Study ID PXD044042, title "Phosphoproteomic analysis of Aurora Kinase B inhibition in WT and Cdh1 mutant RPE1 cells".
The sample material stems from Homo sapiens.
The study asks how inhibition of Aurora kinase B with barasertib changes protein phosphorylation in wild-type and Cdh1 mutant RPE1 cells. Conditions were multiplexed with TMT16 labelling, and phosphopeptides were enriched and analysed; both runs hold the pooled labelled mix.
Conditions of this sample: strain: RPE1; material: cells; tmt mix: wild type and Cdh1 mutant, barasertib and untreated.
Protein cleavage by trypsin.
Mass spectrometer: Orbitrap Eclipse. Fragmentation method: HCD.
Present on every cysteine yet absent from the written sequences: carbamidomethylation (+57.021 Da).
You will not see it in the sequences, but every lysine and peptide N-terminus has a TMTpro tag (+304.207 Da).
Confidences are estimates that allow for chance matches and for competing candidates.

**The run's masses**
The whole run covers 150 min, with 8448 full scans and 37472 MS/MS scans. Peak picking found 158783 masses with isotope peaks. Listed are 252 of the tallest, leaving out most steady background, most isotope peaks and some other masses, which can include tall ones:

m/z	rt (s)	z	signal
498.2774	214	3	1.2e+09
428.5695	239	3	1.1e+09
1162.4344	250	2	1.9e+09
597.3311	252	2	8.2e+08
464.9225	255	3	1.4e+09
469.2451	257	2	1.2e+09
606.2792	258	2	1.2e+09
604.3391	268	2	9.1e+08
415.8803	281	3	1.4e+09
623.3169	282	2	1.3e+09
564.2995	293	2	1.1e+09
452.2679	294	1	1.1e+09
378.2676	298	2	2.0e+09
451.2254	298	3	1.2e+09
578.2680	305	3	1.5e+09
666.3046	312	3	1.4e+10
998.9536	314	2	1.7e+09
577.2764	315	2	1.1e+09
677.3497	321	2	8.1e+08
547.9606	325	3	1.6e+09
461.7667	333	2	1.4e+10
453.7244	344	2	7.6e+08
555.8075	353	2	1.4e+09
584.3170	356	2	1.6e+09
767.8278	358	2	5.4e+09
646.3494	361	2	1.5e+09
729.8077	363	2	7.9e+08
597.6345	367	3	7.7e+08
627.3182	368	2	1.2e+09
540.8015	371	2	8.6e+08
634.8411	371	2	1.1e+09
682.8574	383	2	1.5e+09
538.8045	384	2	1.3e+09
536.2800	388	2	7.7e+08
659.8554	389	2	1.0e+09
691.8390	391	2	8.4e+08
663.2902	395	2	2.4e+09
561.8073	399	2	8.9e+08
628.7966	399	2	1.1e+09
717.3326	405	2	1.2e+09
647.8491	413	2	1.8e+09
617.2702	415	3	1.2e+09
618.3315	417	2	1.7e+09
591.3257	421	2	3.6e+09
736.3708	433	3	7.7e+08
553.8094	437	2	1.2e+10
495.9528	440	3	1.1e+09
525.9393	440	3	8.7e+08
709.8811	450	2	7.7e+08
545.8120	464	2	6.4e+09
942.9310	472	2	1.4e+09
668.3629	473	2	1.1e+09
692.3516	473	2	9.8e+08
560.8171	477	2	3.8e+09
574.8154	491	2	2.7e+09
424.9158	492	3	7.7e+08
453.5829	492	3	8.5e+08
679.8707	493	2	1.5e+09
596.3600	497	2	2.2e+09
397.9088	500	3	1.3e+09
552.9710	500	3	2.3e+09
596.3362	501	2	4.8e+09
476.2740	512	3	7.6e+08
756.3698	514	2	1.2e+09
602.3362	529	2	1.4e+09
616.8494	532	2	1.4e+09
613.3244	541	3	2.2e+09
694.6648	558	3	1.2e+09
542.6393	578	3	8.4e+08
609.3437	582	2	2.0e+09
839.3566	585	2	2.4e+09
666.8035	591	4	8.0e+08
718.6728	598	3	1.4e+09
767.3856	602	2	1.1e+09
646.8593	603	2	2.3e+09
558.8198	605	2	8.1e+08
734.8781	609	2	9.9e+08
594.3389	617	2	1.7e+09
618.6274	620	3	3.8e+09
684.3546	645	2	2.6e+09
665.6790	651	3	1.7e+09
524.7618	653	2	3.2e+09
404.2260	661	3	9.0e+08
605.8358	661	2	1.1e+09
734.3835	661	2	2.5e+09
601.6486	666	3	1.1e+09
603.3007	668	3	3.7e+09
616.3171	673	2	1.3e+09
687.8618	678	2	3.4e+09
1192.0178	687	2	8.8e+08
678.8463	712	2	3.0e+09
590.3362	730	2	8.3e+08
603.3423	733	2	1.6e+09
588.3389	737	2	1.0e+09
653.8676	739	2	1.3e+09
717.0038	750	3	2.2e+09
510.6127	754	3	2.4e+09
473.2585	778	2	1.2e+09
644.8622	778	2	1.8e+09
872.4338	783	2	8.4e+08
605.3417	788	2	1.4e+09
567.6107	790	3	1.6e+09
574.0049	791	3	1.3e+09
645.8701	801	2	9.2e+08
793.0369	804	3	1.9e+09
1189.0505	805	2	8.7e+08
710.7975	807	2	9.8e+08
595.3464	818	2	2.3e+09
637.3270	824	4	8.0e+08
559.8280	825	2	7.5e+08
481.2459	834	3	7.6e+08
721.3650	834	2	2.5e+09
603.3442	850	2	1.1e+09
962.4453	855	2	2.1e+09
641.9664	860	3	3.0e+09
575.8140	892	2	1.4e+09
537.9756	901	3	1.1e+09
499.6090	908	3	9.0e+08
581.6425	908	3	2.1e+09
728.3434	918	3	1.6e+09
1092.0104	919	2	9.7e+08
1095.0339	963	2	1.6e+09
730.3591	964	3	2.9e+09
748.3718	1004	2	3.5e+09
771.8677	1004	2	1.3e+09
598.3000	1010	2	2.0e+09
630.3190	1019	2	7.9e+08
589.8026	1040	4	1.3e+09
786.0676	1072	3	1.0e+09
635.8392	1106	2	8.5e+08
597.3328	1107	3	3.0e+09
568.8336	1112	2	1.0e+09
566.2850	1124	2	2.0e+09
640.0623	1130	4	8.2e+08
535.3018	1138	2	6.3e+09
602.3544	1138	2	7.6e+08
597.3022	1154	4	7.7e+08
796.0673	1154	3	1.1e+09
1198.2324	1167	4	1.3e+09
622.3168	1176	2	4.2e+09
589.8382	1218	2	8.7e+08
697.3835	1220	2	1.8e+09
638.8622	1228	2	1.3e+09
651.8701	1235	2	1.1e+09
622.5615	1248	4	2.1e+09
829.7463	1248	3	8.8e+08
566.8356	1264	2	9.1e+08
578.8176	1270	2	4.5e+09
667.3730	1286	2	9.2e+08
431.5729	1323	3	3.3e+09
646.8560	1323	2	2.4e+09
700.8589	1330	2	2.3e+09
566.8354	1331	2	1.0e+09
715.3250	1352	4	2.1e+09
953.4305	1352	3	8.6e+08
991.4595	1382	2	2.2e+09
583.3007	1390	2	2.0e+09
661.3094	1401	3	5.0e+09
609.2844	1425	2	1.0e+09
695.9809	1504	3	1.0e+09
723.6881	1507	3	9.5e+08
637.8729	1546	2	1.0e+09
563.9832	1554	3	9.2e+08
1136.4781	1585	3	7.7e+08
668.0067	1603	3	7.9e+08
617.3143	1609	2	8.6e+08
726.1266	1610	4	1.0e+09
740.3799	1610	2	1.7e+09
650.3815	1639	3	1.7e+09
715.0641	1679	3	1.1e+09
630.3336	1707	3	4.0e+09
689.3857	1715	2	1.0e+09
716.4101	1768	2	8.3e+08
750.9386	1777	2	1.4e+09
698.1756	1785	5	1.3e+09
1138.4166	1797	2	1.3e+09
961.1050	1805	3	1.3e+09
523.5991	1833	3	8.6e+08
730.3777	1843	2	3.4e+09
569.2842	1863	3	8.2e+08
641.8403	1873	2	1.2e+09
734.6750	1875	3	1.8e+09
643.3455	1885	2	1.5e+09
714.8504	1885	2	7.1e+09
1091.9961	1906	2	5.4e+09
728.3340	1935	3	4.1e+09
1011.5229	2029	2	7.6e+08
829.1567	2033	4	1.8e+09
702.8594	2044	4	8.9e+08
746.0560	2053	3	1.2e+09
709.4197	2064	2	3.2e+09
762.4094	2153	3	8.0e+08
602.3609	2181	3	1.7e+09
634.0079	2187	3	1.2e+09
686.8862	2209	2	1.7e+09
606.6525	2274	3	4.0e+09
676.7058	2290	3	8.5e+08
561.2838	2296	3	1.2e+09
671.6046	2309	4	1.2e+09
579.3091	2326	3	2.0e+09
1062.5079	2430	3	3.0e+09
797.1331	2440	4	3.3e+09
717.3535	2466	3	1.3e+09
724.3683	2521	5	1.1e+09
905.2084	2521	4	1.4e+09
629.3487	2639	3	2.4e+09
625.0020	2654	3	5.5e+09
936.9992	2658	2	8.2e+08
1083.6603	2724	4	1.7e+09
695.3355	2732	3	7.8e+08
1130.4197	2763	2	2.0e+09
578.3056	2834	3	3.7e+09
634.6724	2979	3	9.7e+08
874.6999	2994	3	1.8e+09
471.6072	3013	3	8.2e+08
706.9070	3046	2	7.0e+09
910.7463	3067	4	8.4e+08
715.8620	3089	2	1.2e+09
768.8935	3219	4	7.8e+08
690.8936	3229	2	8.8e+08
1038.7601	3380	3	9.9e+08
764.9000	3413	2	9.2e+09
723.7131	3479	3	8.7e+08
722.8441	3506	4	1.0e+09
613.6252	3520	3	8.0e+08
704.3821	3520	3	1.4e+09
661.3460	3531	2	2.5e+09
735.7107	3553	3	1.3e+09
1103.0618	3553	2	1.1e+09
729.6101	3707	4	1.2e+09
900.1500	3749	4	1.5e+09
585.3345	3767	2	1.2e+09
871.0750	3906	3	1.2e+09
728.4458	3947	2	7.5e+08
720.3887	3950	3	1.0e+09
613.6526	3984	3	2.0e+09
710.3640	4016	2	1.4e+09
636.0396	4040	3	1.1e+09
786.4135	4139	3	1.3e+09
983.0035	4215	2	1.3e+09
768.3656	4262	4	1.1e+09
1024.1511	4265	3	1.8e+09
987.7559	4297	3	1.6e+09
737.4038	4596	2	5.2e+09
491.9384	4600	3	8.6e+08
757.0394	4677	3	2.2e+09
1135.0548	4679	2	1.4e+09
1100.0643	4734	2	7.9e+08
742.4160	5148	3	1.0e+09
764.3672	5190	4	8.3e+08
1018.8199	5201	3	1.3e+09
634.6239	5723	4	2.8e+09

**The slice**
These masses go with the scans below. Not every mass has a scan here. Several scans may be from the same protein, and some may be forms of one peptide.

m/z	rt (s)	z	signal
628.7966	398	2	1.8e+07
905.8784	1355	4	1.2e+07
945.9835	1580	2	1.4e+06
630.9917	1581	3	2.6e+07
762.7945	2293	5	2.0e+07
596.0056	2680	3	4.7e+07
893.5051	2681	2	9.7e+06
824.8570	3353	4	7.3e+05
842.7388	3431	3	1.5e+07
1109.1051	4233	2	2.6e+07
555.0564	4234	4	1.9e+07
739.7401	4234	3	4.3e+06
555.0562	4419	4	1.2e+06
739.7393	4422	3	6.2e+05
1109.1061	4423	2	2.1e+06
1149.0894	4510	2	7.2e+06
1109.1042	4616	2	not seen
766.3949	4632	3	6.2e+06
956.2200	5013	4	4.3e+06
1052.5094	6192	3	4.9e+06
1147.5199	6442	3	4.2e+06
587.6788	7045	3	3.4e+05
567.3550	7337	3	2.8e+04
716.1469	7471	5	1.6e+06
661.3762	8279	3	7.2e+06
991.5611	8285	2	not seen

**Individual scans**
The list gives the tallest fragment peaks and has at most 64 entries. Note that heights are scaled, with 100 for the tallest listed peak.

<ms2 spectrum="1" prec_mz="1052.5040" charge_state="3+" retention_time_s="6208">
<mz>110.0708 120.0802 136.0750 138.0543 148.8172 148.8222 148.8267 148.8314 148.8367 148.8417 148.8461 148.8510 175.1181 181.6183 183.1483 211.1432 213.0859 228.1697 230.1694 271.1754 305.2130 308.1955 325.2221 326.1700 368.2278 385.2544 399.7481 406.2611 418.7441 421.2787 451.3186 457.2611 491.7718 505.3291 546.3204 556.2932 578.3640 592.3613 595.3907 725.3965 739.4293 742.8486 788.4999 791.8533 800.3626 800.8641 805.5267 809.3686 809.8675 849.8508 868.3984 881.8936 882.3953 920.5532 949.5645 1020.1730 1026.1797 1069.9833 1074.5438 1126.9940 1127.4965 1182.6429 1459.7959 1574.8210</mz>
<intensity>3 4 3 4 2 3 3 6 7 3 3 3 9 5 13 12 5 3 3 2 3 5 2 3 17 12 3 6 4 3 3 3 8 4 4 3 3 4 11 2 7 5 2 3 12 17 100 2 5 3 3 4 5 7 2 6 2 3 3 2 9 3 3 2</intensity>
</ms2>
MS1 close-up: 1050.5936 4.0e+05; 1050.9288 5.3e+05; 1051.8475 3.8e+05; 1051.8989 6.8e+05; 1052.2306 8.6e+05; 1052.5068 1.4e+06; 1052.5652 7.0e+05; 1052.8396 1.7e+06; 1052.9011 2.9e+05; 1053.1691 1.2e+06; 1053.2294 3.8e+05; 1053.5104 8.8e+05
Peak identities: y7 805.5267; y3-NH3 368.2278; b11-H3PO4²⁺ isotope 800.8641; internal PL-CO 183.1483; y3 385.2544; b11-H3PO4²⁺ 800.3626; internal PL 211.1432; y5 595.3907; y1 175.1181; b6-H3PO4²⁺ 491.7718; y8 920.5532; b1 406.2611; b10-H3PO4²⁺ 742.8486; b12-H3PO4²⁺ isotope 882.3953; internal DP 213.0859; internal PLP 308.1955; b12-H3PO4²⁺ 881.8936; Imm-F 120.0802; b2 505.3291; b5²⁺ 457.2611; b7-H3PO4²⁺ 556.2932; y5-NH3 578.3640; Imm-Y 136.0750; tag ion 305.2130; internal PLPI 421.2787; y10 1182.6429; b4²⁺ 399.7481; internal DPL 326.1700; Imm-H 110.0708; b16-H3PO4²⁺ 1126.9940; y7-NH3 788.4999; y2-NH3 271.1754
Proposed peptide: TVHRDS(+79.97)EEEDDYLFDDPLPIPLR
Reliability: almost certain, 99%
Other candidates: none found
Source protein: Protein artemis (DCLRE1C, Q96SD1)

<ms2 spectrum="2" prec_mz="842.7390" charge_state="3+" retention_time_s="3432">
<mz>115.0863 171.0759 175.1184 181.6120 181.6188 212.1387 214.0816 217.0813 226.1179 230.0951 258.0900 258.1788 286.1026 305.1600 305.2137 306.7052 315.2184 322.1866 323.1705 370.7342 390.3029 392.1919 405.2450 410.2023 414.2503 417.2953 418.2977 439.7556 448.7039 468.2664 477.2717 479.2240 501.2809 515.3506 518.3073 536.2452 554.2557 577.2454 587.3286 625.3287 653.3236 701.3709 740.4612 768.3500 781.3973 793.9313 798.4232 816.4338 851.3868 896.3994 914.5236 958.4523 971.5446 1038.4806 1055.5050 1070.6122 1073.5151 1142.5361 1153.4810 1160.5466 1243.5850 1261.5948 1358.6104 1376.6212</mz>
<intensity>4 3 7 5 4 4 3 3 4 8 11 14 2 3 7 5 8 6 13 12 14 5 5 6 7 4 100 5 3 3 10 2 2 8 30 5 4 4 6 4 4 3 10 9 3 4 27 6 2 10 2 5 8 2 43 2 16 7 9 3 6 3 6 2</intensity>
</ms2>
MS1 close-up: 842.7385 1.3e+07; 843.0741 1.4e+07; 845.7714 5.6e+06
Peak identities: b1 418.2977; y9-H3PO4 1055.5050; y4 518.3073; y7-H3PO4 798.4232; a1 390.3029; internal PPQ 323.1705; internal PC 258.0900; b4 740.4612; y7 896.3994; y9 1153.4810; internal PC-CO 230.0951; b7 971.5446; b2 515.3506; tag ion 305.2137; y10-H3PO4 1142.5361; y1 175.1184; y2 322.1866; y12-H3PO4 1358.6104; internal PPQS 410.2023; y11-H3PO4 1243.5850; y5-H3PO4 587.3286; y8-H3PO4 958.4523; internal PQ 226.1179; internal PPQSSG 554.2557; y9²⁺ 577.2454; y2-NH3 305.1600; y6-H3PO4 701.3709; y7²⁺ 448.7039; internal DT 217.0813; y4-NH3 501.2809; b8 1070.6122; b6 914.5236
Proposed peptide: LPPQSSGVDTSPCPNS(+79.97)PVFR
Reliability: almost certain, 99%
Other candidates: none found
Source protein: Breast cancer anti-estrogen resistance protein 3 (BCAR3, O75815)

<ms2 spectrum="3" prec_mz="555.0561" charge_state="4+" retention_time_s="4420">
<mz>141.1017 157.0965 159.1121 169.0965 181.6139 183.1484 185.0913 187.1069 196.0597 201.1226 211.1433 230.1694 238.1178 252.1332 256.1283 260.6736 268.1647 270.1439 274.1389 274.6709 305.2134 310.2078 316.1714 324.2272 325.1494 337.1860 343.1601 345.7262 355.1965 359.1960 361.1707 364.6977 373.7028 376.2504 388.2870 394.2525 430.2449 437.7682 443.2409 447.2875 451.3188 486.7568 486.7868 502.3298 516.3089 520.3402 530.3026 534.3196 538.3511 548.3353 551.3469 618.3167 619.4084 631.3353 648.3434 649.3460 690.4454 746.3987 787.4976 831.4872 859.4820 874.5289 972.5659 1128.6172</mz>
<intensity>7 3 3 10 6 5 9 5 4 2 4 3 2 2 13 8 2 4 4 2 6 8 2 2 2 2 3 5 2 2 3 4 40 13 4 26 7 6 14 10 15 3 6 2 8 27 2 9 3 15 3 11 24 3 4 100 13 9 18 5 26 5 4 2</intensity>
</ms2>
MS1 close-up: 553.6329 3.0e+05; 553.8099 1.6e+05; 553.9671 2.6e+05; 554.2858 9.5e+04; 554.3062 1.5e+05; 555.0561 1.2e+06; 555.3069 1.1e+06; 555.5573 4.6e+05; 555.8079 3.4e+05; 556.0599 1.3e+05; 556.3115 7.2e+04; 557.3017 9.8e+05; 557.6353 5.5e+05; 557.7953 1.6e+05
Peak identities: b4 649.3460; y2-H3PO4 520.3402; b6 859.4820; y5-H3PO4²⁺ 394.2525; y3-H3PO4 619.4084; y5-H3PO4 787.4976; y1 451.3188; y5²⁺ 443.2409; b1 376.2504; y4-H3PO4 690.4454; internal SPA 256.1283; y2 618.3167; internal PA 169.0965; b2 447.2875; b5 746.3987; internal SP 185.0913; b3 534.3196; y2-H3PO4²⁺ 260.6736; y3-H3PO4²⁺ 310.2078; b3-H2O 516.3089; internal PA-CO 141.1017; y6-H3PO4²⁺ 437.7682; tag ion 305.2134; y4-H3PO4²⁺ 345.7262; y6-H3PO4 874.5289; internal PL-CO 183.1484; internal SV 187.1069; a6 831.4872; internal SSV 274.1389; b7 972.5659; internal PL 211.1433; b4-H2O 631.3353; y6²⁺ 486.7568; internal SSVS 361.1707; internal SV-CO 159.1121; internal SP-CO 157.0965; internal SPA-H2O 238.1178; internal VSPA 355.1965; internal LS 201.1226; internal PAV 268.1647; internal PLL 324.2272; y3²⁺ 359.1960; b9-H2O 1128.6172
Proposed peptide: AASDPLLSSVSPAVS(+79.97)K
Reliability: almost certain, 99%
Other candidates: none found
Source protein: Transcription factor E3 (TFE3, P19532)

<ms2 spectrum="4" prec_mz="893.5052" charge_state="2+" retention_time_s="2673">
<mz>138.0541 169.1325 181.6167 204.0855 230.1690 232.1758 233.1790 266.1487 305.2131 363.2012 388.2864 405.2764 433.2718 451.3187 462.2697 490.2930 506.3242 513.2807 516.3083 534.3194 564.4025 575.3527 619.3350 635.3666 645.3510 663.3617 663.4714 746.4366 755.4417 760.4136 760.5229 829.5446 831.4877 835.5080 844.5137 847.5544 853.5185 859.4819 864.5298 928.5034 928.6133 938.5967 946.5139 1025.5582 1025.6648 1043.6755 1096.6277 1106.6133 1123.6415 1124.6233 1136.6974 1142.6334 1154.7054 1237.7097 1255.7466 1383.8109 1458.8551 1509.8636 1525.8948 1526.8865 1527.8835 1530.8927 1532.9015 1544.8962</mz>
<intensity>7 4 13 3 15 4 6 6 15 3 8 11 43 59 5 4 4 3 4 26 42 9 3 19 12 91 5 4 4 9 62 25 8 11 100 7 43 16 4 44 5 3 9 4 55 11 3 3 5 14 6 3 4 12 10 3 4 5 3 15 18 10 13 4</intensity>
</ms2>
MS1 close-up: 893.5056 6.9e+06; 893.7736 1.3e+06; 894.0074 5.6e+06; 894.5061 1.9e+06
Peak identities: p-H3PO4²⁺ 844.5137; b3 663.3617; y4 760.5229; y1 451.3187; y7-H3PO4 1025.6648; b6-H3PO4 928.5034; b1 433.2718; y2 564.4025; b2 534.3194; y5-H3PO4 829.5446; a3 635.3666; b5 859.4819; tag ion 305.2131; b8-H3PO4 1124.6233; b3-H2O 645.3510; b9-H3PO4 1237.7097; a1 405.2764; y9-H3PO4 1255.7466; b4 760.4136; a5 831.4877; y3 663.4714; y6-H3PO4 928.6133; y7 1123.6415; a2 506.3242; y8-H3PO4 1154.7054; b2-H2O 516.3083; b7-H3PO4 1025.5582; y7-NH3 1106.6133
Proposed peptide: QTEPVS(+79.97)PVLK
Reliability: almost certain, 99%
Other candidates: none found
Source protein: ZZ-type zinc finger-containing protein 3 (ZZZ3, Q8IYH5)

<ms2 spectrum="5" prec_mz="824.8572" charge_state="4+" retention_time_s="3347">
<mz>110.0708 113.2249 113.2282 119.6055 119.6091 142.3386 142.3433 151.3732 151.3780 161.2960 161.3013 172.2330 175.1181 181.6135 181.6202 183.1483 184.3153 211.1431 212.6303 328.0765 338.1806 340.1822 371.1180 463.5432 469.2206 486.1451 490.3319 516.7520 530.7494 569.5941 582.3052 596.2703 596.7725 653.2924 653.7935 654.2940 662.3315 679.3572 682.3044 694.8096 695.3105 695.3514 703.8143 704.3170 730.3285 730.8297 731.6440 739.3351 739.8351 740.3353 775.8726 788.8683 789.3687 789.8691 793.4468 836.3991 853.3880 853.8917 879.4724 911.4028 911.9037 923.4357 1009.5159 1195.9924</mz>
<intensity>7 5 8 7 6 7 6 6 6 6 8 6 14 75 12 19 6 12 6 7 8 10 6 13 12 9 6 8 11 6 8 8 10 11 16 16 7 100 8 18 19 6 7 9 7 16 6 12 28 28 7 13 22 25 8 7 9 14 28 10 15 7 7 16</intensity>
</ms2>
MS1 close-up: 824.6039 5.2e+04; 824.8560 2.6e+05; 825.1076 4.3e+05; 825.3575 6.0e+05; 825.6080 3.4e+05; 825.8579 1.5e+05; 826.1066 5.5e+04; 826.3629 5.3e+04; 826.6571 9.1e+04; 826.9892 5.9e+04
Peak identities: y5 679.3572; y7 879.4724; b11²⁺ 2nd isotope 789.8691; b11²⁺ isotope 789.3687; b9-H2O²⁺ isotope 695.3105; internal IP-CO 183.1483; b9-H2O²⁺ 694.8096; y11-H3PO4²⁺ 654.2940; b8²⁺ isotope 653.7935; b12²⁺ isotope 853.8917; y1 175.1181; b11²⁺ 788.8683; internal IP 211.1431; b10²⁺ 739.3351; y3 469.2206; b6²⁺ 530.7494; b8²⁺ 653.2924; y5²⁺ 340.1822; b7²⁺ isotope 596.7725; b9²⁺ isotope 704.3170; b12²⁺ 853.3880; y4 582.3052; b7²⁺ 596.2703; y2 338.1806; b4 836.3991; b10-H2O²⁺ 730.3285; b9²⁺ 703.8143; b5 923.4357; y5-NH3 662.3315; Imm-H 110.0708
Proposed peptide: SCFHSHMNTAVEDAS(+79.97)DDESIPIMYR
Reliability: highly likely, 95%
Other candidates: none found
Source protein: ZZ-type zinc finger-containing protein 3 (ZZZ3, Q8IYH5)

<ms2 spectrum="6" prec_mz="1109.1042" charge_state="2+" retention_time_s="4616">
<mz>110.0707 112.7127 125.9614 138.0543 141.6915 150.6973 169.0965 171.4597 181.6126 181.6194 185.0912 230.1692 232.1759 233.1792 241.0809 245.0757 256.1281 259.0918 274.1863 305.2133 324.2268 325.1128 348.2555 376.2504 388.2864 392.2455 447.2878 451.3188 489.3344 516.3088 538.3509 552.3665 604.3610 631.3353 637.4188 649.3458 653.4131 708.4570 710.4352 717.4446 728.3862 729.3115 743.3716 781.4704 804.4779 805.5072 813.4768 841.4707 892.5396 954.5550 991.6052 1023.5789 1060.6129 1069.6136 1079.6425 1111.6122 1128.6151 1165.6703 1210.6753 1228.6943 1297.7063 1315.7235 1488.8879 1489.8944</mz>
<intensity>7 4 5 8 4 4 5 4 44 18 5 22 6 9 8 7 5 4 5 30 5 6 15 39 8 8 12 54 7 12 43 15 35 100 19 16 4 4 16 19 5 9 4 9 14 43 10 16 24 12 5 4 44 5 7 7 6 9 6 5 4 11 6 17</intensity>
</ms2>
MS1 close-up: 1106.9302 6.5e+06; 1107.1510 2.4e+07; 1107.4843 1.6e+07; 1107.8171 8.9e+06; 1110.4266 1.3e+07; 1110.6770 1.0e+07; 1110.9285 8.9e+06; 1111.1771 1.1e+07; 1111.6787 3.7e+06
The same neutral mass as scan 3, in a different charge state, but 3 min later. A modification may sit on another residue here, which would move the fragments between the two sites. Shared peaks include that scan's b1, b2 and y1.
Peak identities: b4-H3PO4 631.3353; y1 451.3188; y2 538.3509; y5 805.5072; b1 376.2504; tag ion 305.2133; y6 892.5396; y3 637.4188; b6-H3PO4 841.4707; a1 348.2555; b3-H3PO4 516.3088; b2 447.2878; b7-H3PO4 954.5550; y9 1165.6703; b4 729.3115; y12 1488.8879; b9-H3PO4 1128.6151; internal SPA 256.1281; internal PLL 324.2268; internal PA 169.0965; y7 991.6052; b5-H3PO4 728.3862; internal SP 185.0912; y4 708.4570
Proposed peptide: AAS(+79.97)DPLLSSVSPAVSK
Reliability: almost certain, 99%
Other candidates: none found
Source protein: Transcription factor E3 (TFE3, P19532)

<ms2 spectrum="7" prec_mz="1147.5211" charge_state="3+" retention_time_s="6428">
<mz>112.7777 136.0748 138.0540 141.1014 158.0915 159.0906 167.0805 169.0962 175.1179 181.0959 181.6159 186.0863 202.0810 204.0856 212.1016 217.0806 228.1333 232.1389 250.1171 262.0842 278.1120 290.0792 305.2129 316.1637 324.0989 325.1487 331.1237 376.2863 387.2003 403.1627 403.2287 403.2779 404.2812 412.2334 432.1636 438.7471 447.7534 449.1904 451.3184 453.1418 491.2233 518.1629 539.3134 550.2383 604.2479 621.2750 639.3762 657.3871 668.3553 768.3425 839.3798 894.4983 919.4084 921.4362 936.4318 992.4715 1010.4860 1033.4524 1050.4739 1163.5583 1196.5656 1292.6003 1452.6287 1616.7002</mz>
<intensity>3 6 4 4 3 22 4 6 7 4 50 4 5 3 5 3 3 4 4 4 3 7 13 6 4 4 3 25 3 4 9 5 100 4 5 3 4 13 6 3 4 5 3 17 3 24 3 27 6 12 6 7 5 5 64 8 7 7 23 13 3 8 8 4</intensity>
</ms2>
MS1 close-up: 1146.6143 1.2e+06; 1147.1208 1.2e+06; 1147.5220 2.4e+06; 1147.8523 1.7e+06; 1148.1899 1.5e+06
Peak identities: b1 404.2812; y9 936.4318; b4-H3PO4 657.3871; a1 376.2863; y6 621.2750; y10 1050.4739; Imm-W 159.0906; y5 550.2383; y11 1163.5583; tag ion 305.2129; y4 449.1904; y7 768.3425; y13 1452.6287; y12 1292.6003; b7-H2O 992.4715; internal CE 290.0792; b7 1010.4860; y1 175.1179; y10-NH3 1033.4524; y8 839.3798; internal PAF 316.1637; internal PA 169.0962; Imm-Y 136.0748; y9-NH3 919.4084; b6-H2O 921.4362; internal NS 202.0810; internal NP 212.1016; y4-NH3 432.1636; internal NY-CO 250.1171; y2 232.1389; internal YC 324.0989; internal PA-CO 141.1014; internal CE-CO 262.0842; internal CEL 403.1627; internal AN 186.0863; internal SE 217.0806; internal PAFA 387.2003; internal NY 278.1120; internal YCE 453.1418; y1-NH3 158.0915; y6-NH3 604.2479; b8 1196.5656; internal LN 228.1333; internal NSE 331.1237
Proposed peptide: VPSS(+79.97)PSAWLNSEANYCELNPAFATGCGR isolated at M+1
Reliability: highly likely, 85%
Other candidates: VPS(+79.97)SPSAWLNSEANYCELNPAFATGCGR isolated at M+1 [less likely, 15%]
Source protein: Breast cancer anti-estrogen resistance protein 3 (BCAR3, O75815)

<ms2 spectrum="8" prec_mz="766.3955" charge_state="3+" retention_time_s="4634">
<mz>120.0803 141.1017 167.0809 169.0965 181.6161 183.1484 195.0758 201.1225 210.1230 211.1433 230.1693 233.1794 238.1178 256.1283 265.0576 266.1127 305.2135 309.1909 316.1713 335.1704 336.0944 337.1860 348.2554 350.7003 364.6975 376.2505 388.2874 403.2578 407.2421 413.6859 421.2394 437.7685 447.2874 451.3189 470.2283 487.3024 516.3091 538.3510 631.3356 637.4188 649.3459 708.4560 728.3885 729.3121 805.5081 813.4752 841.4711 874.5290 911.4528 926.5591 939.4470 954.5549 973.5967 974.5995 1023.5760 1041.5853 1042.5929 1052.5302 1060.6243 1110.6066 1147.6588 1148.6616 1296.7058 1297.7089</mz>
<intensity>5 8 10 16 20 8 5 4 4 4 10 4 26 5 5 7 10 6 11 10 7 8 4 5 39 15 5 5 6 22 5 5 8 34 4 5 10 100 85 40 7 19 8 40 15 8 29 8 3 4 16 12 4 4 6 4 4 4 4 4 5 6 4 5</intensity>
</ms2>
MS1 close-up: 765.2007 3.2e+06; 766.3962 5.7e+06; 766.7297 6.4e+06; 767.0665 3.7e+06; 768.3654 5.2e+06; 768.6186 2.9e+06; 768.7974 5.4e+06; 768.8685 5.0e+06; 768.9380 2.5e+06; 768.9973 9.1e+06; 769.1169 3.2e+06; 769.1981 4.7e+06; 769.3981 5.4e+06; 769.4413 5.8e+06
Compared with scan 3, this peptide measures about 79.97 Da heavier. Recurring here: that scan's b1, b2 and y1. Shifted by that mass: scan 3's b4 to 729.3121, b6 to 939.4470, b7 to 1052.5302.
Peak identities: y2 538.3510; b4-H3PO4 631.3356; y3 637.4188; b4 729.3121; y1 451.3189; b6-H3PO4 841.4711; y4 708.4560; internal PA 169.0965; b6 939.4470; b1 376.2505; y5 805.5081; b7-H3PO4 954.5549; b3-H3PO4 516.3091; tag ion 305.2135; b2 447.2874; internal PA-CO 141.1017; internal PL-CO 183.1484; y6-H3PO4 874.5290; b5-H3PO4 728.3885; internal S(+79.97)PA 336.0944; y9-H3PO4 isotope 1148.6616; y7-H3PO4²⁺ 487.3024; internal S(+79.97)P 265.0576; y9-H3PO4 1147.6588; y5²⁺ 403.2578; y6-H3PO4²⁺ 437.7685; b8-H3PO4 isotope 1042.5929; internal LS 201.1225; internal PL 211.1433; b7 1052.5302; b8-H3PO4 1041.5853; y8-H3PO4 1060.6243; a1 348.2554; y7-H3PO4 isotope 974.5995; y7-H3PO4 973.5967; a6 911.4528
Proposed peptide: AAS(+79.97)DPLLSSVS(+79.97)PAVSK
Reliability: almost certain, 99%
Other candidates: none found
Source protein: Transcription factor E3 (TFE3, P19532)

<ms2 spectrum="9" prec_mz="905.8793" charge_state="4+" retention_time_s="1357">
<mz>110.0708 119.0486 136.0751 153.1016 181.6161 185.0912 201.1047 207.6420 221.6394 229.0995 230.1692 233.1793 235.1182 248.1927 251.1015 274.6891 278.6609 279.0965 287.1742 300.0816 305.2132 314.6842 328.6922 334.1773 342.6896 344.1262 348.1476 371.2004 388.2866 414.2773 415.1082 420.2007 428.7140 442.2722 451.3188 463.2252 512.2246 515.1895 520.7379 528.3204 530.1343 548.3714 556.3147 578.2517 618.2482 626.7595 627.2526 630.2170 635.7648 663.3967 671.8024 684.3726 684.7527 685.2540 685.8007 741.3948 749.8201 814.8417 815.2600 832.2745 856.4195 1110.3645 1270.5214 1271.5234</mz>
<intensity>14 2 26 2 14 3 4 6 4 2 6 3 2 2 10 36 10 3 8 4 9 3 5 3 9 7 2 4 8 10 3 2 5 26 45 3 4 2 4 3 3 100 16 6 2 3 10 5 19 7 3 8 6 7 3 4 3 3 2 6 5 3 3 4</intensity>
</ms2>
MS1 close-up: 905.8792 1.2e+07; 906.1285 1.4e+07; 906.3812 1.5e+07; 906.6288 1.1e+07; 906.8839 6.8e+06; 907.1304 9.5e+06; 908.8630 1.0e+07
Peak identities: y2 548.3714; y1 451.3188; y2²⁺ 274.6891; b1 442.2722; Imm-Y 136.0751; b9-H3PO4²⁺ 635.7648; b2 556.3147; Imm-H 110.0708; a1 414.2773; b2²⁺ 278.6609; internal DY-CO 251.1015; tag ion 305.2132; b3²⁺ 342.6896; b3 684.3726; y3 663.3967; internal PMD 344.1262; b9²⁺ isotope 685.2540; b9²⁺ 684.7527; b8-H3PO4²⁺ 578.2517; b5²⁺ 428.7140; b5 856.4195; internal PMDGND 630.2170; b7-H3PO4²⁺ 520.7379; b4 741.3948; internal PM-CO 201.1047; b1²⁺ 221.6394; b4²⁺ 371.2004; b9-H3PO4 isotope 1271.5234; internal DY 279.0965; b3-NH3²⁺ 334.1773; b11-H3PO4²⁺ 749.8201; b6-H3PO4²⁺ 463.2252; a2 528.3204; b9-H3PO4 1270.5214; internal HP 235.1182; b5-NH3²⁺ 420.2007; internal PMDGN 515.1895; internal PM 229.0995
Proposed peptide: HNQGDS(+79.97)DDDVEETHPMDGNDSDYDPK
Reliability: almost certain, 99%
Other candidates: none found
Source protein: REST corepressor 3 (RCOR3, Q9P2K3)

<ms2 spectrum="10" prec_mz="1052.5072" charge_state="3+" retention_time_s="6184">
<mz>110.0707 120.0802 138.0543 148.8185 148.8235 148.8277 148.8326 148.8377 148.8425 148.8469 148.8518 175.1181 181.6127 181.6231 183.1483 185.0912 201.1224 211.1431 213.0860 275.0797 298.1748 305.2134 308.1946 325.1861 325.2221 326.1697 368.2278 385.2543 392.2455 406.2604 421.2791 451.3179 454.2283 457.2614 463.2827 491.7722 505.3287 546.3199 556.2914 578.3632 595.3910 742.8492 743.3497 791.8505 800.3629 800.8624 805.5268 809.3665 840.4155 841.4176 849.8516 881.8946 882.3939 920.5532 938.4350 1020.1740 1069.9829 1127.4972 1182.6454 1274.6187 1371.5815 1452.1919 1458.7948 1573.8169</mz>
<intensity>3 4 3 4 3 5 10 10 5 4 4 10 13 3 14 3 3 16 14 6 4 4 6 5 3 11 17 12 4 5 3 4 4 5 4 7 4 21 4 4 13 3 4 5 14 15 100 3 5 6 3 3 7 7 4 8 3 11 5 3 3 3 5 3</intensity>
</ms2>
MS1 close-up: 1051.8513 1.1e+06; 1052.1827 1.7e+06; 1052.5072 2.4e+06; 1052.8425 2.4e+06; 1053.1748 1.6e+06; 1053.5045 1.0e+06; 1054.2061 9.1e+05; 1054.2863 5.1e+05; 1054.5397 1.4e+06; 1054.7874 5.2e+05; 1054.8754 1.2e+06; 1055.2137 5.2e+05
The same precursor as scan 1 and at about the same time. The peaks in common include scan 1's b2, b5²⁺, y1, y3, y5, y7, y8 and y10.
Peak identities: y7 805.5268; y3-NH3 368.2278; internal PL 211.1431; b11-H3PO4²⁺ isotope 800.8624; internal DP 213.0860; internal PL-CO 183.1483; b11-H3PO4²⁺ 800.3629; y5 595.3910; y3 385.2543; internal DPL 326.1697; y1 175.1181; b6-H3PO4²⁺ 491.7722; y8 920.5532; internal PLP 308.1946; b5²⁺ 457.2614; b1 406.2604; y10 1182.6454; y12 1458.7948; b13-H3PO4²⁺ 938.4350; b2 505.3287; tag ion 305.2134; b10-H3PO4²⁺ isotope 743.3497; b7-H3PO4²⁺ 556.2914; y5-NH3 578.3632; Imm-F 120.0802; internal PLPI 421.2791; b10-H3PO4²⁺ 742.8492; y13 1573.8169; internal DP-CO 185.0912; Imm-H 110.0707; b12-H3PO4²⁺ 881.8946
Proposed peptide: TVHRDS(+79.97)EEEDDYLFDDPLPIPLR
Reliability: almost certain, 99%
Other candidates: none found
Source protein: Protein artemis (DCLRE1C, Q96SD1)

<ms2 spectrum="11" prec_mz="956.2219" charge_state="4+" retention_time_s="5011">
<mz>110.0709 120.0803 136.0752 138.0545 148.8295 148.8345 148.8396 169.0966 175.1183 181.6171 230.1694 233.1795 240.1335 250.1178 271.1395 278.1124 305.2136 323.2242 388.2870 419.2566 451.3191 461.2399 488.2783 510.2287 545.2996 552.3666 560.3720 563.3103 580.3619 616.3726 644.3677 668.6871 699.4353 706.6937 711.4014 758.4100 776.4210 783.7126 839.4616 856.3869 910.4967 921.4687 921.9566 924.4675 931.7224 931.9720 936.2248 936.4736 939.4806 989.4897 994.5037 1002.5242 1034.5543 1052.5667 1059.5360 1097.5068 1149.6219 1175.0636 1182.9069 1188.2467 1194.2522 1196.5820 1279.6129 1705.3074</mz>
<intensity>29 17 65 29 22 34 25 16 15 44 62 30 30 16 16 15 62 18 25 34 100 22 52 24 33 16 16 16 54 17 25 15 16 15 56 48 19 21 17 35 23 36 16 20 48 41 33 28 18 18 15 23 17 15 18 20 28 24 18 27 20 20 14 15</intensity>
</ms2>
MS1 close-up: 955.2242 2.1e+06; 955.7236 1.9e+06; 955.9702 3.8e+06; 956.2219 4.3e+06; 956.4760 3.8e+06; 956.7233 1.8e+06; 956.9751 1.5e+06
Peak identities: y1 451.3191; Imm-Y 136.0752; tag ion 305.2136; y3 711.4014; y2 580.3619; b2-H3PO4 488.2783; b5-H3PO4 758.4100; b6-H3PO4 921.4687; b5 856.3869; b1 419.2566; b3-H3PO4 545.2996; internal PAA 240.1335; y8 1149.6219; b4-H3PO4 644.3677; y5 910.4967; y15²⁺ 1059.5360; b7-H3PO4 1034.5543; y4 839.4616; internal GVN 271.1395; y15³⁺ 706.6937; y7 1052.5667; y19-H2O²⁺ 1279.6129
Proposed peptide: NS(+79.97)GVNYLILDDDDRERPWEPAAAQMEK isolated at M+1
Reliability: almost certain, 99%
Other candidates: none found
Source protein: Breast cancer anti-estrogen resistance protein 3 (BCAR3, O75815)

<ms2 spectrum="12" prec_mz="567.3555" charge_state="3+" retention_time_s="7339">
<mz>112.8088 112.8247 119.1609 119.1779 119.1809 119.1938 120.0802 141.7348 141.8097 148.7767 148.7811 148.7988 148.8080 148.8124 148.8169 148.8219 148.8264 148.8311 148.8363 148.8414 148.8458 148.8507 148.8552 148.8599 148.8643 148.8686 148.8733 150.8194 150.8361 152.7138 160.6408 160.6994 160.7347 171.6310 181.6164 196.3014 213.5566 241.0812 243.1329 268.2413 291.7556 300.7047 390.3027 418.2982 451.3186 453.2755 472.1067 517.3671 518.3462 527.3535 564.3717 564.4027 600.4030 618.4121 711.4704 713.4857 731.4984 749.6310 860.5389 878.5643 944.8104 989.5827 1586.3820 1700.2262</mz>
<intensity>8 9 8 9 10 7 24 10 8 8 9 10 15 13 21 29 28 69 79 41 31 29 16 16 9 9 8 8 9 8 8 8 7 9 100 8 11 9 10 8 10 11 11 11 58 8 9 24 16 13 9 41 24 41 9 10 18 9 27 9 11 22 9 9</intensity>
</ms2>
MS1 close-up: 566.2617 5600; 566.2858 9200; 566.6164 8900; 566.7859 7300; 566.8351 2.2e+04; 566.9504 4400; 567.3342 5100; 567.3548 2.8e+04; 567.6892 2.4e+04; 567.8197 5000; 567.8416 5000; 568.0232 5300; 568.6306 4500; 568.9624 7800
Peak identities: y1 451.3186; b3 618.4121; y2 564.4027; b5 860.5389; b2 517.3671; b3-H2O 600.4030; Imm-F 120.0802; b6 989.5827; b4 731.4984; a1 390.3027; b1 418.2982; b4-H2O 713.4857; y3 711.4704
Proposed peptide: LVTLEEFLK
Reliability: almost certain, 99%
Other candidates: none found
Source protein: Nucleobindin-2 (NUCB2, P80303)

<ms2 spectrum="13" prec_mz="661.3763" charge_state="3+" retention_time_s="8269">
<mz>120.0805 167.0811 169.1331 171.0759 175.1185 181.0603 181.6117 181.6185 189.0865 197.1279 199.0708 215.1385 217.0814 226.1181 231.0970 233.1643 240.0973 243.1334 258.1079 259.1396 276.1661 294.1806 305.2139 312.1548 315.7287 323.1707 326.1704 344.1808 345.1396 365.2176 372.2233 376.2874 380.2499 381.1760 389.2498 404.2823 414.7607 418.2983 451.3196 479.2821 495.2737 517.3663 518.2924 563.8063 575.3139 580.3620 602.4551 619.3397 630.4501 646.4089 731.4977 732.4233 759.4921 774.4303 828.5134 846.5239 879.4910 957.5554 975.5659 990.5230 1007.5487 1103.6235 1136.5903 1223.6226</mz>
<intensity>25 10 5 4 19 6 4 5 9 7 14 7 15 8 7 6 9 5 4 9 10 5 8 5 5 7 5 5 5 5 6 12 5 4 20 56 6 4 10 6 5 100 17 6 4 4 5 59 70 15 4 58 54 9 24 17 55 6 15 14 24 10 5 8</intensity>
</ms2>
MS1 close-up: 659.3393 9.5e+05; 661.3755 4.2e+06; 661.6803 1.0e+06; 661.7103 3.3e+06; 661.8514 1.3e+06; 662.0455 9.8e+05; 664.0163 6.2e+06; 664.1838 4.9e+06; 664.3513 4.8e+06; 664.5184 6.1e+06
Peak identities: b2 517.3663; b3 630.4501; y5 619.3397; y6 732.4233; b1 404.2823; y7 879.4910; b4 759.4921; Imm-F 120.0805; y8 1007.5487; b5-H2O 828.5134; y3 389.2498; y1 175.1185; b5 846.5239; y4 518.2924; b6 975.5659; internal ES 217.0814; y8-NH3 990.5230; internal ES-H2O 199.0708; a1 376.2874; b7 1103.6235; y2 276.1661; y2-NH3 259.1396; internal ES-CO 189.0865; internal EQ-H2O 240.0973; y10 1223.6226; tag ion 305.2139; internal TE 231.0970; internal LT-H2O 197.1279; internal LT 215.1385; b6-H2O 957.5554; y3-NH3 372.2233; internal SEQ 345.1396; internal LTE-H2O 326.1704; internal LE 243.1334; internal LTE 344.1808; y9 1136.5903; a3 602.4551; y8-H2O²⁺ 495.2737; a4 731.4977; internal EQ 258.1079
Proposed peptide: VLLESEQFLTELTR
Reliability: almost certain, 99%
Other candidates: none found
Source protein: Signal recognition particle 14 kDa protein (SRP14, P37108)

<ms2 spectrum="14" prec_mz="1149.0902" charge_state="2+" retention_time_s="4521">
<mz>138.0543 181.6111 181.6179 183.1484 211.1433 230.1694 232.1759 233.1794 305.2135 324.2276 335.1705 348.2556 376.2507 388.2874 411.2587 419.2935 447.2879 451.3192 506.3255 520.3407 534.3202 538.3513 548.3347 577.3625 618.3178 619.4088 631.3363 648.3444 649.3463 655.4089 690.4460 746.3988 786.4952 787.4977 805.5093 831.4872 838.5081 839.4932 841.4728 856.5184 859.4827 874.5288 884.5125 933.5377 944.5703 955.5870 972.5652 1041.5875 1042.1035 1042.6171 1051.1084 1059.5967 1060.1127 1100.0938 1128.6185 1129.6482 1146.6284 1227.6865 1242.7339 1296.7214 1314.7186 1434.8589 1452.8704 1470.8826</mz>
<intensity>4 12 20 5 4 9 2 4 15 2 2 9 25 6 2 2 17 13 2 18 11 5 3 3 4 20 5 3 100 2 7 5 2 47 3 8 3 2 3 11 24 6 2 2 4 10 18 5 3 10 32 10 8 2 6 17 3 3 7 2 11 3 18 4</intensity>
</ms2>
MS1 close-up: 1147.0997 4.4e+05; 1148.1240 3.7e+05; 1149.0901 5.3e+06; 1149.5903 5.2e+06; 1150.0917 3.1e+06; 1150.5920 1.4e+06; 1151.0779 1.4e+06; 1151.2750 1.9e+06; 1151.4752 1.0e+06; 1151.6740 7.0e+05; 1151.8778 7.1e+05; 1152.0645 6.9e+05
Peak identities: b4 649.3463; y5-H3PO4 787.4977; b1 376.2507; b6 859.4827; y3-H3PO4 619.4088; b7 972.5652; y2-H3PO4 520.3407; b2 447.2879; tag ion 305.2135; y1 451.3192; b3 534.3202; b11-H3PO4 1314.7186; b8 1059.5967; a1 348.2556; a6 831.4872; y4-H3PO4 690.4460; b9-H2O 1128.6185; b4-H2O 631.3363; b8-H2O 1041.5875; internal PL-CO 183.1484; b5 746.3988; y2 618.3178; internal PL 211.1433; a7 944.5703; b10-H2O 1227.6865; b9 1146.6284; b6-H2O 841.4728; a3 506.3255; internal PLL 324.2276; p-H3PO4²⁺ 1100.0938; internal PLLS 411.2587; a2 419.2935
Proposed peptide: AASDPLLSSVS(+79.97)PAVS(+79.97)K
Reliability: about even, 50%
Other candidates: AASDPLLSS(+79.97)VSPAVS(+79.97)K [about even, 45%]; AASDPLLS(+79.97)SVSPAVS(+79.97)K [less likely, 5%]
Source protein: Transcription factor E3 (TFE3, P19532)

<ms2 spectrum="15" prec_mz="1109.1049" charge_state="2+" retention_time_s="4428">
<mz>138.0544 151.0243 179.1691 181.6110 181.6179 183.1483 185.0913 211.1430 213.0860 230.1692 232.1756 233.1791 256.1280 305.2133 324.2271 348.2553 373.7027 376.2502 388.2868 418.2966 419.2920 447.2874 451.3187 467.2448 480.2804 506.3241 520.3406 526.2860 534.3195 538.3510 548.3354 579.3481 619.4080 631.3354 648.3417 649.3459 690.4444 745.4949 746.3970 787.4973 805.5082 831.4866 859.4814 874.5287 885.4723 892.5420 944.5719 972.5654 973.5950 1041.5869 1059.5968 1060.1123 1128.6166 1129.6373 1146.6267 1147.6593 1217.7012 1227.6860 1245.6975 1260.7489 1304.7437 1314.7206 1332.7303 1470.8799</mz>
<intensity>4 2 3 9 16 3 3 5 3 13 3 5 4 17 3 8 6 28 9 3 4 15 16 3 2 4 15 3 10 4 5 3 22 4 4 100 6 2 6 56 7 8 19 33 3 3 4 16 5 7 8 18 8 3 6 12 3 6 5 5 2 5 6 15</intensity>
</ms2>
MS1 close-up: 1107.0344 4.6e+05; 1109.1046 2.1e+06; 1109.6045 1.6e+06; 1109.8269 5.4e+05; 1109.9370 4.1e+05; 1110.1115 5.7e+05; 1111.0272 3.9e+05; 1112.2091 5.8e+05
The same neutral mass as scan 3, in a different charge state and at about the same time. Shared peaks include scan 3's b1, b2, b3, b4, b5, b6, b7 and y1.
Peak identities: b4 649.3459; y5-H3PO4 787.4973; y6-H3PO4 874.5287; b1 376.2502; y3-H3PO4 619.4080; b6 859.4814; p-H3PO4²⁺ 1060.1123; tag ion 305.2133; b7 972.5654; y1 451.3187; y2-H3PO4 520.3406; b2 447.2874; y12-H3PO4 1470.8799; y9-H3PO4 1147.6593; b3 534.3195; b9-H2O 1128.6166; a1 348.2553; a6 831.4866; b8 1059.5968; b8-H2O 1041.5869; b9 1146.6267; y4-H3PO4 690.4444; b5 746.3970; b10-H2O 1227.6860; b11 1332.7303; y10-H3PO4 1260.7489; b11-H2O 1314.7206; y7-H3PO4 973.5950; internal PL 211.1430; b10 1245.6975; b4-H2O 631.3354; a7 944.5719; a3 506.3241; a2 419.2920; internal SPA 256.1280; internal SP 185.0913; a10 1217.7012; y5 885.4723; internal PLL 324.2271; internal DP 213.0860; internal PL-CO 183.1483
Proposed peptide: AASDPLLSSVSPAVS(+79.97)K
Reliability: almost certain, 99%
Other candidates: none found
Source protein: Transcription factor E3 (TFE3, P19532)

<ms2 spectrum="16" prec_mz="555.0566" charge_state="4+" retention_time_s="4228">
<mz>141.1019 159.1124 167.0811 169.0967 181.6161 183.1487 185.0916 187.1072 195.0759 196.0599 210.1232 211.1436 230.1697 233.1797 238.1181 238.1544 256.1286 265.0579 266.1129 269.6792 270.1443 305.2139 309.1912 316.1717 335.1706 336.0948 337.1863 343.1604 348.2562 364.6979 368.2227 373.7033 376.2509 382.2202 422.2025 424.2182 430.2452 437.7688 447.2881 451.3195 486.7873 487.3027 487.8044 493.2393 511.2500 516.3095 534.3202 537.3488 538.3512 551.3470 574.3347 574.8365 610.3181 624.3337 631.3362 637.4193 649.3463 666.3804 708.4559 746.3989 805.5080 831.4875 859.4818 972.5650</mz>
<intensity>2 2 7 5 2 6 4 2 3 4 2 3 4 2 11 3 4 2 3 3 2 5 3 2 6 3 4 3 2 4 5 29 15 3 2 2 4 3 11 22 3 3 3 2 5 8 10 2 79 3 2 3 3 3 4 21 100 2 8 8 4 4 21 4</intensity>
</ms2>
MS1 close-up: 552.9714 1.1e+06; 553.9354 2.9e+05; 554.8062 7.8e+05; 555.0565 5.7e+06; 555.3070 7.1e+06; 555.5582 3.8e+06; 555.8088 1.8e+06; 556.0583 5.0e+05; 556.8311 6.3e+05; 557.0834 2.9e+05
The same precursor as scan 3, but 3 min earlier. A modification may sit on another residue here, which would move the fragments between the two sites. Shared peaks include that scan's b1, b2, b3, b4, b5, b6, b7 and y1.
Peak identities: b4 649.3463; y2 538.3512; y1 451.3195; y3 637.4193; b6 859.4818; b1 376.2509; b2 447.2881; b3 534.3202; b3-H2O 516.3095; b5 746.3989; y4 708.4559; internal PL-CO 183.1487; internal PA 169.0967; tag ion 305.2139; a6 831.4875; y5 805.5080; b4-H2O 631.3362; b7 972.5650; y6-H3PO4²⁺ 437.7688; internal S(+79.97)PA 336.0948; internal PL 211.1436; y7-H3PO4²⁺ isotope 487.8044; y7-H3PO4²⁺ 487.3027; y9-H3PO4²⁺ isotope 574.8365; y2²⁺ 269.6792; internal S(+79.97)P 265.0579; y9-H3PO4²⁺ 574.3347; internal PA-CO 141.1019; internal SV-CO 159.1124; a1 348.2562; internal SV 187.1072
Proposed peptide: AASDPLLSSVS(+79.97)PAVSK
Reliability: almost certain, 98%
Other candidates: none found
Source protein: Transcription factor E3 (TFE3, P19532)

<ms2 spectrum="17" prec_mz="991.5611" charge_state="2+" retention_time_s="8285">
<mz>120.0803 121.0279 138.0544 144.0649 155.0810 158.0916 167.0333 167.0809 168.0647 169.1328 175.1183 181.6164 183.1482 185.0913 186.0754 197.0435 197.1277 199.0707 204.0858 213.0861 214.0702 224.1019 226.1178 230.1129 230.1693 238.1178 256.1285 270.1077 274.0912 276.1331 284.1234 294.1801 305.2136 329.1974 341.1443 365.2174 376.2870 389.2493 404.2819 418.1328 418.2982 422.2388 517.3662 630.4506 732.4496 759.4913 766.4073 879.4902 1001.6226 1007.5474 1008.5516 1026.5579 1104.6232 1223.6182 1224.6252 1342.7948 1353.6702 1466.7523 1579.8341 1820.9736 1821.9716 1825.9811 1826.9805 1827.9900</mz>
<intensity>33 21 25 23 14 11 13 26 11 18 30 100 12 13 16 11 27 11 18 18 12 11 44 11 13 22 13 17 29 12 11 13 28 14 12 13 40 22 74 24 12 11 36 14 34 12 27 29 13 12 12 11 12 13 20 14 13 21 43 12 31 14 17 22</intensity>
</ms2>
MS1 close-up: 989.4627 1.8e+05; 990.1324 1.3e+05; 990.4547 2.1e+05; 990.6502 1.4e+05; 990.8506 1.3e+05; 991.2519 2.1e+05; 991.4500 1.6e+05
The same neutral mass as scan 13, at another charge and at about the same time. Shared peaks include that scan's b2, b3, b4, y1, y3, y7, y8 and y10.
Peak identities: b1 404.2819; a1 376.2870; b2 517.3662; Imm-F 120.0803; y1 175.1183; y7 879.4902; tag ion 305.2136; y3 389.2493; b3 630.4506; y10 1223.6182; b4 759.4913; y8 isotope 1008.5516; y8 1007.5474; y1-NH3 158.0916
Proposed peptide: VLLESEQFLTELTR
Reliability: almost certain, 99%
Other candidates: none found
Source protein: Signal recognition particle 14 kDa protein (SRP14, P37108)

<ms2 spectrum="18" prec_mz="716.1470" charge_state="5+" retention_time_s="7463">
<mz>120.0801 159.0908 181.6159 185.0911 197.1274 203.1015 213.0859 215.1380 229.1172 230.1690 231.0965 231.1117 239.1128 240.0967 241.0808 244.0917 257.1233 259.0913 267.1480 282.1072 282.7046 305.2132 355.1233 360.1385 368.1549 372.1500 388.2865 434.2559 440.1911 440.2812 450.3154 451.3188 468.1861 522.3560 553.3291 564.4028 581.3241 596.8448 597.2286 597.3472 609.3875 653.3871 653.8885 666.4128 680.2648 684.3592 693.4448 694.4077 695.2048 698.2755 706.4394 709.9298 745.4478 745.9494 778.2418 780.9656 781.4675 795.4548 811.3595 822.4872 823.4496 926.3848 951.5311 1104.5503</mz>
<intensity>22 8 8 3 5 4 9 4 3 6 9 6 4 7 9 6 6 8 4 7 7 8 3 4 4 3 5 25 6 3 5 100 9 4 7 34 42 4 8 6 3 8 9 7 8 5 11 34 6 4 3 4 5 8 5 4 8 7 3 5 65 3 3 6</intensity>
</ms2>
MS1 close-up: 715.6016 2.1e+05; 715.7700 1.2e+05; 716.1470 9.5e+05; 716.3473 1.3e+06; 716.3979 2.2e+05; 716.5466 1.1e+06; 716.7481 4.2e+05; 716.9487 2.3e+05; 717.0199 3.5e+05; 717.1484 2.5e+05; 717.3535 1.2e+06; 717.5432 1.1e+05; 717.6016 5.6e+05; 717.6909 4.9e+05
Peak identities: y1 451.3188; b4 823.4496; b2 581.3241; y2 564.4028; b3 694.4077; b1 434.2559; Imm-F 120.0801; y3 693.4448; internal PD 213.0859; internal EE-H2O 241.0808; internal ET 231.0965; tag ion 305.2132; internal EE 259.0913; Imm-W 159.0908; a2 553.3291; a3 666.4128; a4 795.4548; y2²⁺ 282.7046; internal PDS(+79.97)WE 695.2048; internal DQ 244.0917; internal QQ 257.1233; b7-H3PO4 1104.5503; y4 822.4872; internal TL-H2O 197.1274; internal TEE 360.1385; internal ET-CO 203.1015; internal TL 215.1380; internal DQQ 372.1500; internal PD-CO 185.0911; internal LD 229.1172; y5 951.5311
Proposed peptide: EFLEPDS(+79.97)WETLDQQQFFTEEELK
Reliability: about even, 60%
Other candidates: EFLEPDSWETLDQQQFFT(+79.97)EEELK [less likely, 15%]; EFLEPDSWET(+79.97)LDQQQFFTEEELK [less likely, 10%]
Source protein: Nucleobindin-2 (NUCB2, P80303)

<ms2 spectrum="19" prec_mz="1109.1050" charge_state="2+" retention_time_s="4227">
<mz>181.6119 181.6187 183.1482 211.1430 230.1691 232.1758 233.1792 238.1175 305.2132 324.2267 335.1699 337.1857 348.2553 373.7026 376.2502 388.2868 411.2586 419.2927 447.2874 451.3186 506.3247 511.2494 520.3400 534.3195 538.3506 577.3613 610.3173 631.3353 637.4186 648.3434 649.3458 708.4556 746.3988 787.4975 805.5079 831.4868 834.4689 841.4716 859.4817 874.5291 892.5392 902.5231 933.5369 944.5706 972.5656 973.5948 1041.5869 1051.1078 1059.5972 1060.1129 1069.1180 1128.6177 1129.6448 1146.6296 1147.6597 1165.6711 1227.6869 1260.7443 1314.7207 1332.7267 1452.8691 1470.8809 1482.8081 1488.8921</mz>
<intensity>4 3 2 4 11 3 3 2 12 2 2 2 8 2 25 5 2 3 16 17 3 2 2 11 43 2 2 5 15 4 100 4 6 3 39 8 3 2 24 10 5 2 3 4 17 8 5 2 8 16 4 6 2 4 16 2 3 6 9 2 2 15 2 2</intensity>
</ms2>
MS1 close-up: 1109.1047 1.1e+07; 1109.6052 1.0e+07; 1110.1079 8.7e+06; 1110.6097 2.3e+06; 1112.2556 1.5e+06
Same neutral mass as scan 3, at another charge, but 3 min earlier. A modification may sit on another residue here, which would move the fragments between the two sites. The peaks in common include scan 3's b1, b2, b3, b4, b5, b6, b7 and y1.
Peak identities: b4 649.3458; y2 538.3506; y5 805.5079; b1 376.2502; b6 859.4817; b7 972.5656; y1 451.3186; b2 447.2874; y9-H3PO4 1147.6597; p-H3PO4²⁺ 1060.1129; y12-H3PO4 1470.8809; y3 637.4186; tag ion 305.2132; b3 534.3195; y6-H3PO4 874.5291; b11-H3PO4 1314.7207; a1 348.2553; b8 1059.5972; a6 831.4868; y7-H3PO4 973.5948; b9-H2O 1128.6177; y10-H3PO4 1260.7443; b5 746.3988; b4-H2O 631.3353; b8-H2O 1041.5869; y4 708.4556; a7 944.5706; b9 1146.6296; internal PL 211.1430; b10-H2O 1227.6869; y5-H2O 787.4975; a3 506.3247; a2 419.2927; internal PL-CO 183.1482; internal PLL 324.2267; internal PLLS 411.2586; y2-H2O 520.3400; b6-H2O 841.4716; b13-H3PO4 1482.8081
Proposed peptide: AASDPLLSSVS(+79.97)PAVSK
Reliability: highly likely, 95%
Other candidates: none found
Source protein: Transcription factor E3 (TFE3, P19532)

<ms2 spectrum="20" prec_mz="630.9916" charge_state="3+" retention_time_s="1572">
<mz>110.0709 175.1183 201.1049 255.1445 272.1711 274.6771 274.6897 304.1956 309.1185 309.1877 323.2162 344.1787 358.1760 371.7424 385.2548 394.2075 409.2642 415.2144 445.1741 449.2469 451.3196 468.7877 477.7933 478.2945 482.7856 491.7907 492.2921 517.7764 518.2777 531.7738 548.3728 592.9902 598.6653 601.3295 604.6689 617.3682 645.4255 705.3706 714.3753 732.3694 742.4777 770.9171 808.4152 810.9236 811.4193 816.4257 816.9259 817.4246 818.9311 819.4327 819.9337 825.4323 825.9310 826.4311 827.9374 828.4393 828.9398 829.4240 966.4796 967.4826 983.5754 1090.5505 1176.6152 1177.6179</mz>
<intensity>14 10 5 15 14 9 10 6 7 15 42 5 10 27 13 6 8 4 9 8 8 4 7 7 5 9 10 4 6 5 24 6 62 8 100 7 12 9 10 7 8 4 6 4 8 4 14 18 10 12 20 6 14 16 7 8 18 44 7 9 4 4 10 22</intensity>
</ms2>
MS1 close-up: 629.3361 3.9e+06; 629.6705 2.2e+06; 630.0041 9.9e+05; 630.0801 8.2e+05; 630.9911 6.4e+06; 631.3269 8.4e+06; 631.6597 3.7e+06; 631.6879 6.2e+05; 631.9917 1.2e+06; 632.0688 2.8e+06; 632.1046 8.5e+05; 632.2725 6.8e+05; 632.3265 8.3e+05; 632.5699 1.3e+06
Peak identities: y7 829.4240; b3-H3PO4²⁺ 309.1877; y2-NH3 255.1445; Imm-H 110.0709; y2 272.1711; y3 385.2548; y10 1176.6152; y1 175.1183; b3²⁺ 358.1760; y8 isotope 967.4826; internal PMSE 445.1741; b2²⁺ 274.6771; y5 601.3295; b3-H3PO4 617.3682; y8 966.4796; y6 732.3694; b6-H3PO4²⁺ 482.7856; b6²⁺ 531.7738; y7²⁺ 415.2144
Proposed peptide: SRS(+79.97)PLHPMSEIPR
Reliability: highly likely, 95%
Other candidates: none found
Source protein: E3 ubiquitin-protein ligase RLIM (RLIM, Q9NVW2)

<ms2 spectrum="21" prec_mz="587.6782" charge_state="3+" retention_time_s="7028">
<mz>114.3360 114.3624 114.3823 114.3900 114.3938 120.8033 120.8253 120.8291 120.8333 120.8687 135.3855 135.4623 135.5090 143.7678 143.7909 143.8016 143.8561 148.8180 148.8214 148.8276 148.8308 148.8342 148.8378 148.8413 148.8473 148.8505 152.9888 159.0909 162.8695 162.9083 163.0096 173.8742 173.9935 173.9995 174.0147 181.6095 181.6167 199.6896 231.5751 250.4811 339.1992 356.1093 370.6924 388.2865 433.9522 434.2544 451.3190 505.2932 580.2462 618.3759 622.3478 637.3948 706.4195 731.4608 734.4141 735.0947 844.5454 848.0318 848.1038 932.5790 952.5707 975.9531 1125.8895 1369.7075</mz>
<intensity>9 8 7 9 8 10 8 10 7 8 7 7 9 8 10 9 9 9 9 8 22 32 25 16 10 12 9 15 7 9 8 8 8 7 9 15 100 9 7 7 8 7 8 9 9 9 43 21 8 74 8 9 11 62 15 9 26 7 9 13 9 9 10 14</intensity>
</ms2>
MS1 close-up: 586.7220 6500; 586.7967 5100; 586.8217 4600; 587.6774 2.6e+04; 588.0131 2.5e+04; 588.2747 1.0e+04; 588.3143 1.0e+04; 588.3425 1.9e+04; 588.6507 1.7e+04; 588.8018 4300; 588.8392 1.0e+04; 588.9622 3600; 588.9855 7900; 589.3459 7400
Peak identities: b3 618.3759; b4 731.4608; y1 451.3190; b5 844.5454; b2 505.2932; Imm-W 159.0909; y5-H3PO4 932.5790; y3-H3PO4 706.4195; b1 434.2544; y2 637.3948
Proposed peptide: EALLLLS(+79.97)WK
Reliability: almost certain, 99%
Other candidates: none found
Source protein: Dipeptidyl peptidase 9 (DPP9, Q86TI2)

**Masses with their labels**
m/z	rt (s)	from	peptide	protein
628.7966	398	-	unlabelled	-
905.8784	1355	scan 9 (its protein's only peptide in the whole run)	HNQGDS(+79.97)DDDVEETHPMDGNDSDYDPK	RCOR3 (rests on one peptide)
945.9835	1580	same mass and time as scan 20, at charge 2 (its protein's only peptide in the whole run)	SRS(+79.97)PLHPMSEIPR	RLIM (rests on one peptide)
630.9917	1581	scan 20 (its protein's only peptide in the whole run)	SRS(+79.97)PLHPMSEIPR	RLIM (rests on one peptide)
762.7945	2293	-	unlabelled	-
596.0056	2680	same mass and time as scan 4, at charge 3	QTEPVS(+79.97)PVLK	ZZZ3
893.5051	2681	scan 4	QTEPVS(+79.97)PVLK	ZZZ3
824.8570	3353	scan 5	SCFHSHMNTAVEDAS(+79.97)DDESIPIMYR	ZZZ3
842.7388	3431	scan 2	LPPQSSGVDTSPCPNS(+79.97)PVFR	BCAR3
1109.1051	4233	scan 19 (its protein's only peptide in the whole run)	AASDPLLSSVS(+79.97)PAVSK	TFE3 (rests on one peptide)
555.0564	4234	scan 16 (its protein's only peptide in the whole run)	AASDPLLSSVS(+79.97)PAVSK	TFE3 (rests on one peptide)
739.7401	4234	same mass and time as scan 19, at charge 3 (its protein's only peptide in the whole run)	AASDPLLSSVS(+79.97)PAVSK	TFE3 (rests on one peptide)
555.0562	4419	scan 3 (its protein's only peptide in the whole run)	AASDPLLSSVSPAVS(+79.97)K	TFE3 (rests on one peptide)
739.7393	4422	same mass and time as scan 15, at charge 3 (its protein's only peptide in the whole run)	AASDPLLSSVSPAVS(+79.97)K	TFE3 (rests on one peptide)
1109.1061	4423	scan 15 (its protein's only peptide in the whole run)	AASDPLLSSVSPAVS(+79.97)K	TFE3 (rests on one peptide)
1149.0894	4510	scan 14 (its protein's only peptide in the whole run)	AASDPLLSSVS(+79.97)PAVS(+79.97)K (site uncertain)	TFE3 (rests on one peptide)
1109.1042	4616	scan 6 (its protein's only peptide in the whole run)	AAS(+79.97)DPLLSSVSPAVSK	TFE3 (rests on one peptide)
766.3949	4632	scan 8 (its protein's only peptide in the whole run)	AAS(+79.97)DPLLSSVS(+79.97)PAVSK	TFE3 (rests on one peptide)
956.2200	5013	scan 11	NS(+79.97)GVNYLILDDDDRERPWEPAAAQMEK isolated at M+1	BCAR3
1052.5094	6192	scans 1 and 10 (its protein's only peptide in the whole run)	TVHRDS(+79.97)EEEDDYLFDDPLPIPLR	DCLRE1C (rests on one peptide)
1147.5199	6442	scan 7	VPSS(+79.97)PSAWLNSEANYCELNPAFATGCGR isolated at M+1 (site uncertain)	BCAR3
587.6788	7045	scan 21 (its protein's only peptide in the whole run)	EALLLLS(+79.97)WK	DPP9 (rests on one peptide)
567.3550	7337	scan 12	LVTLEEFLK	NUCB2
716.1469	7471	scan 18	EFLEPDS(+79.97)WETLDQQQFFTEEELK (site uncertain)	NUCB2
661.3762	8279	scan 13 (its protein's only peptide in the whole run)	VLLESEQFLTELTR	SRP14 (rests on one peptide)
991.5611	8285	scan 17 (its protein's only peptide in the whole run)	VLLESEQFLTELTR	SRP14 (rests on one peptide)

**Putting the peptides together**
- Scans 2, 7 and 11: 3 peptides of Breast cancer anti-estrogen resistance protein 3 (BCAR3, O75815). These scans cover residues 348-367, 415-442 and 470-496 of its 825 residues.
- Scans 4 and 5: 2 peptides of ZZ-type zinc finger-containing protein 3 (ZZZ3, Q8IYH5). These scans cover residues 108-117 and 763-787 of its 903 residues.
- Scans 12 and 18: 2 peptides of Nucleobindin-2 (NUCB2, P80303). These scans cover residues 312-320 and 326-348 of its 420 residues.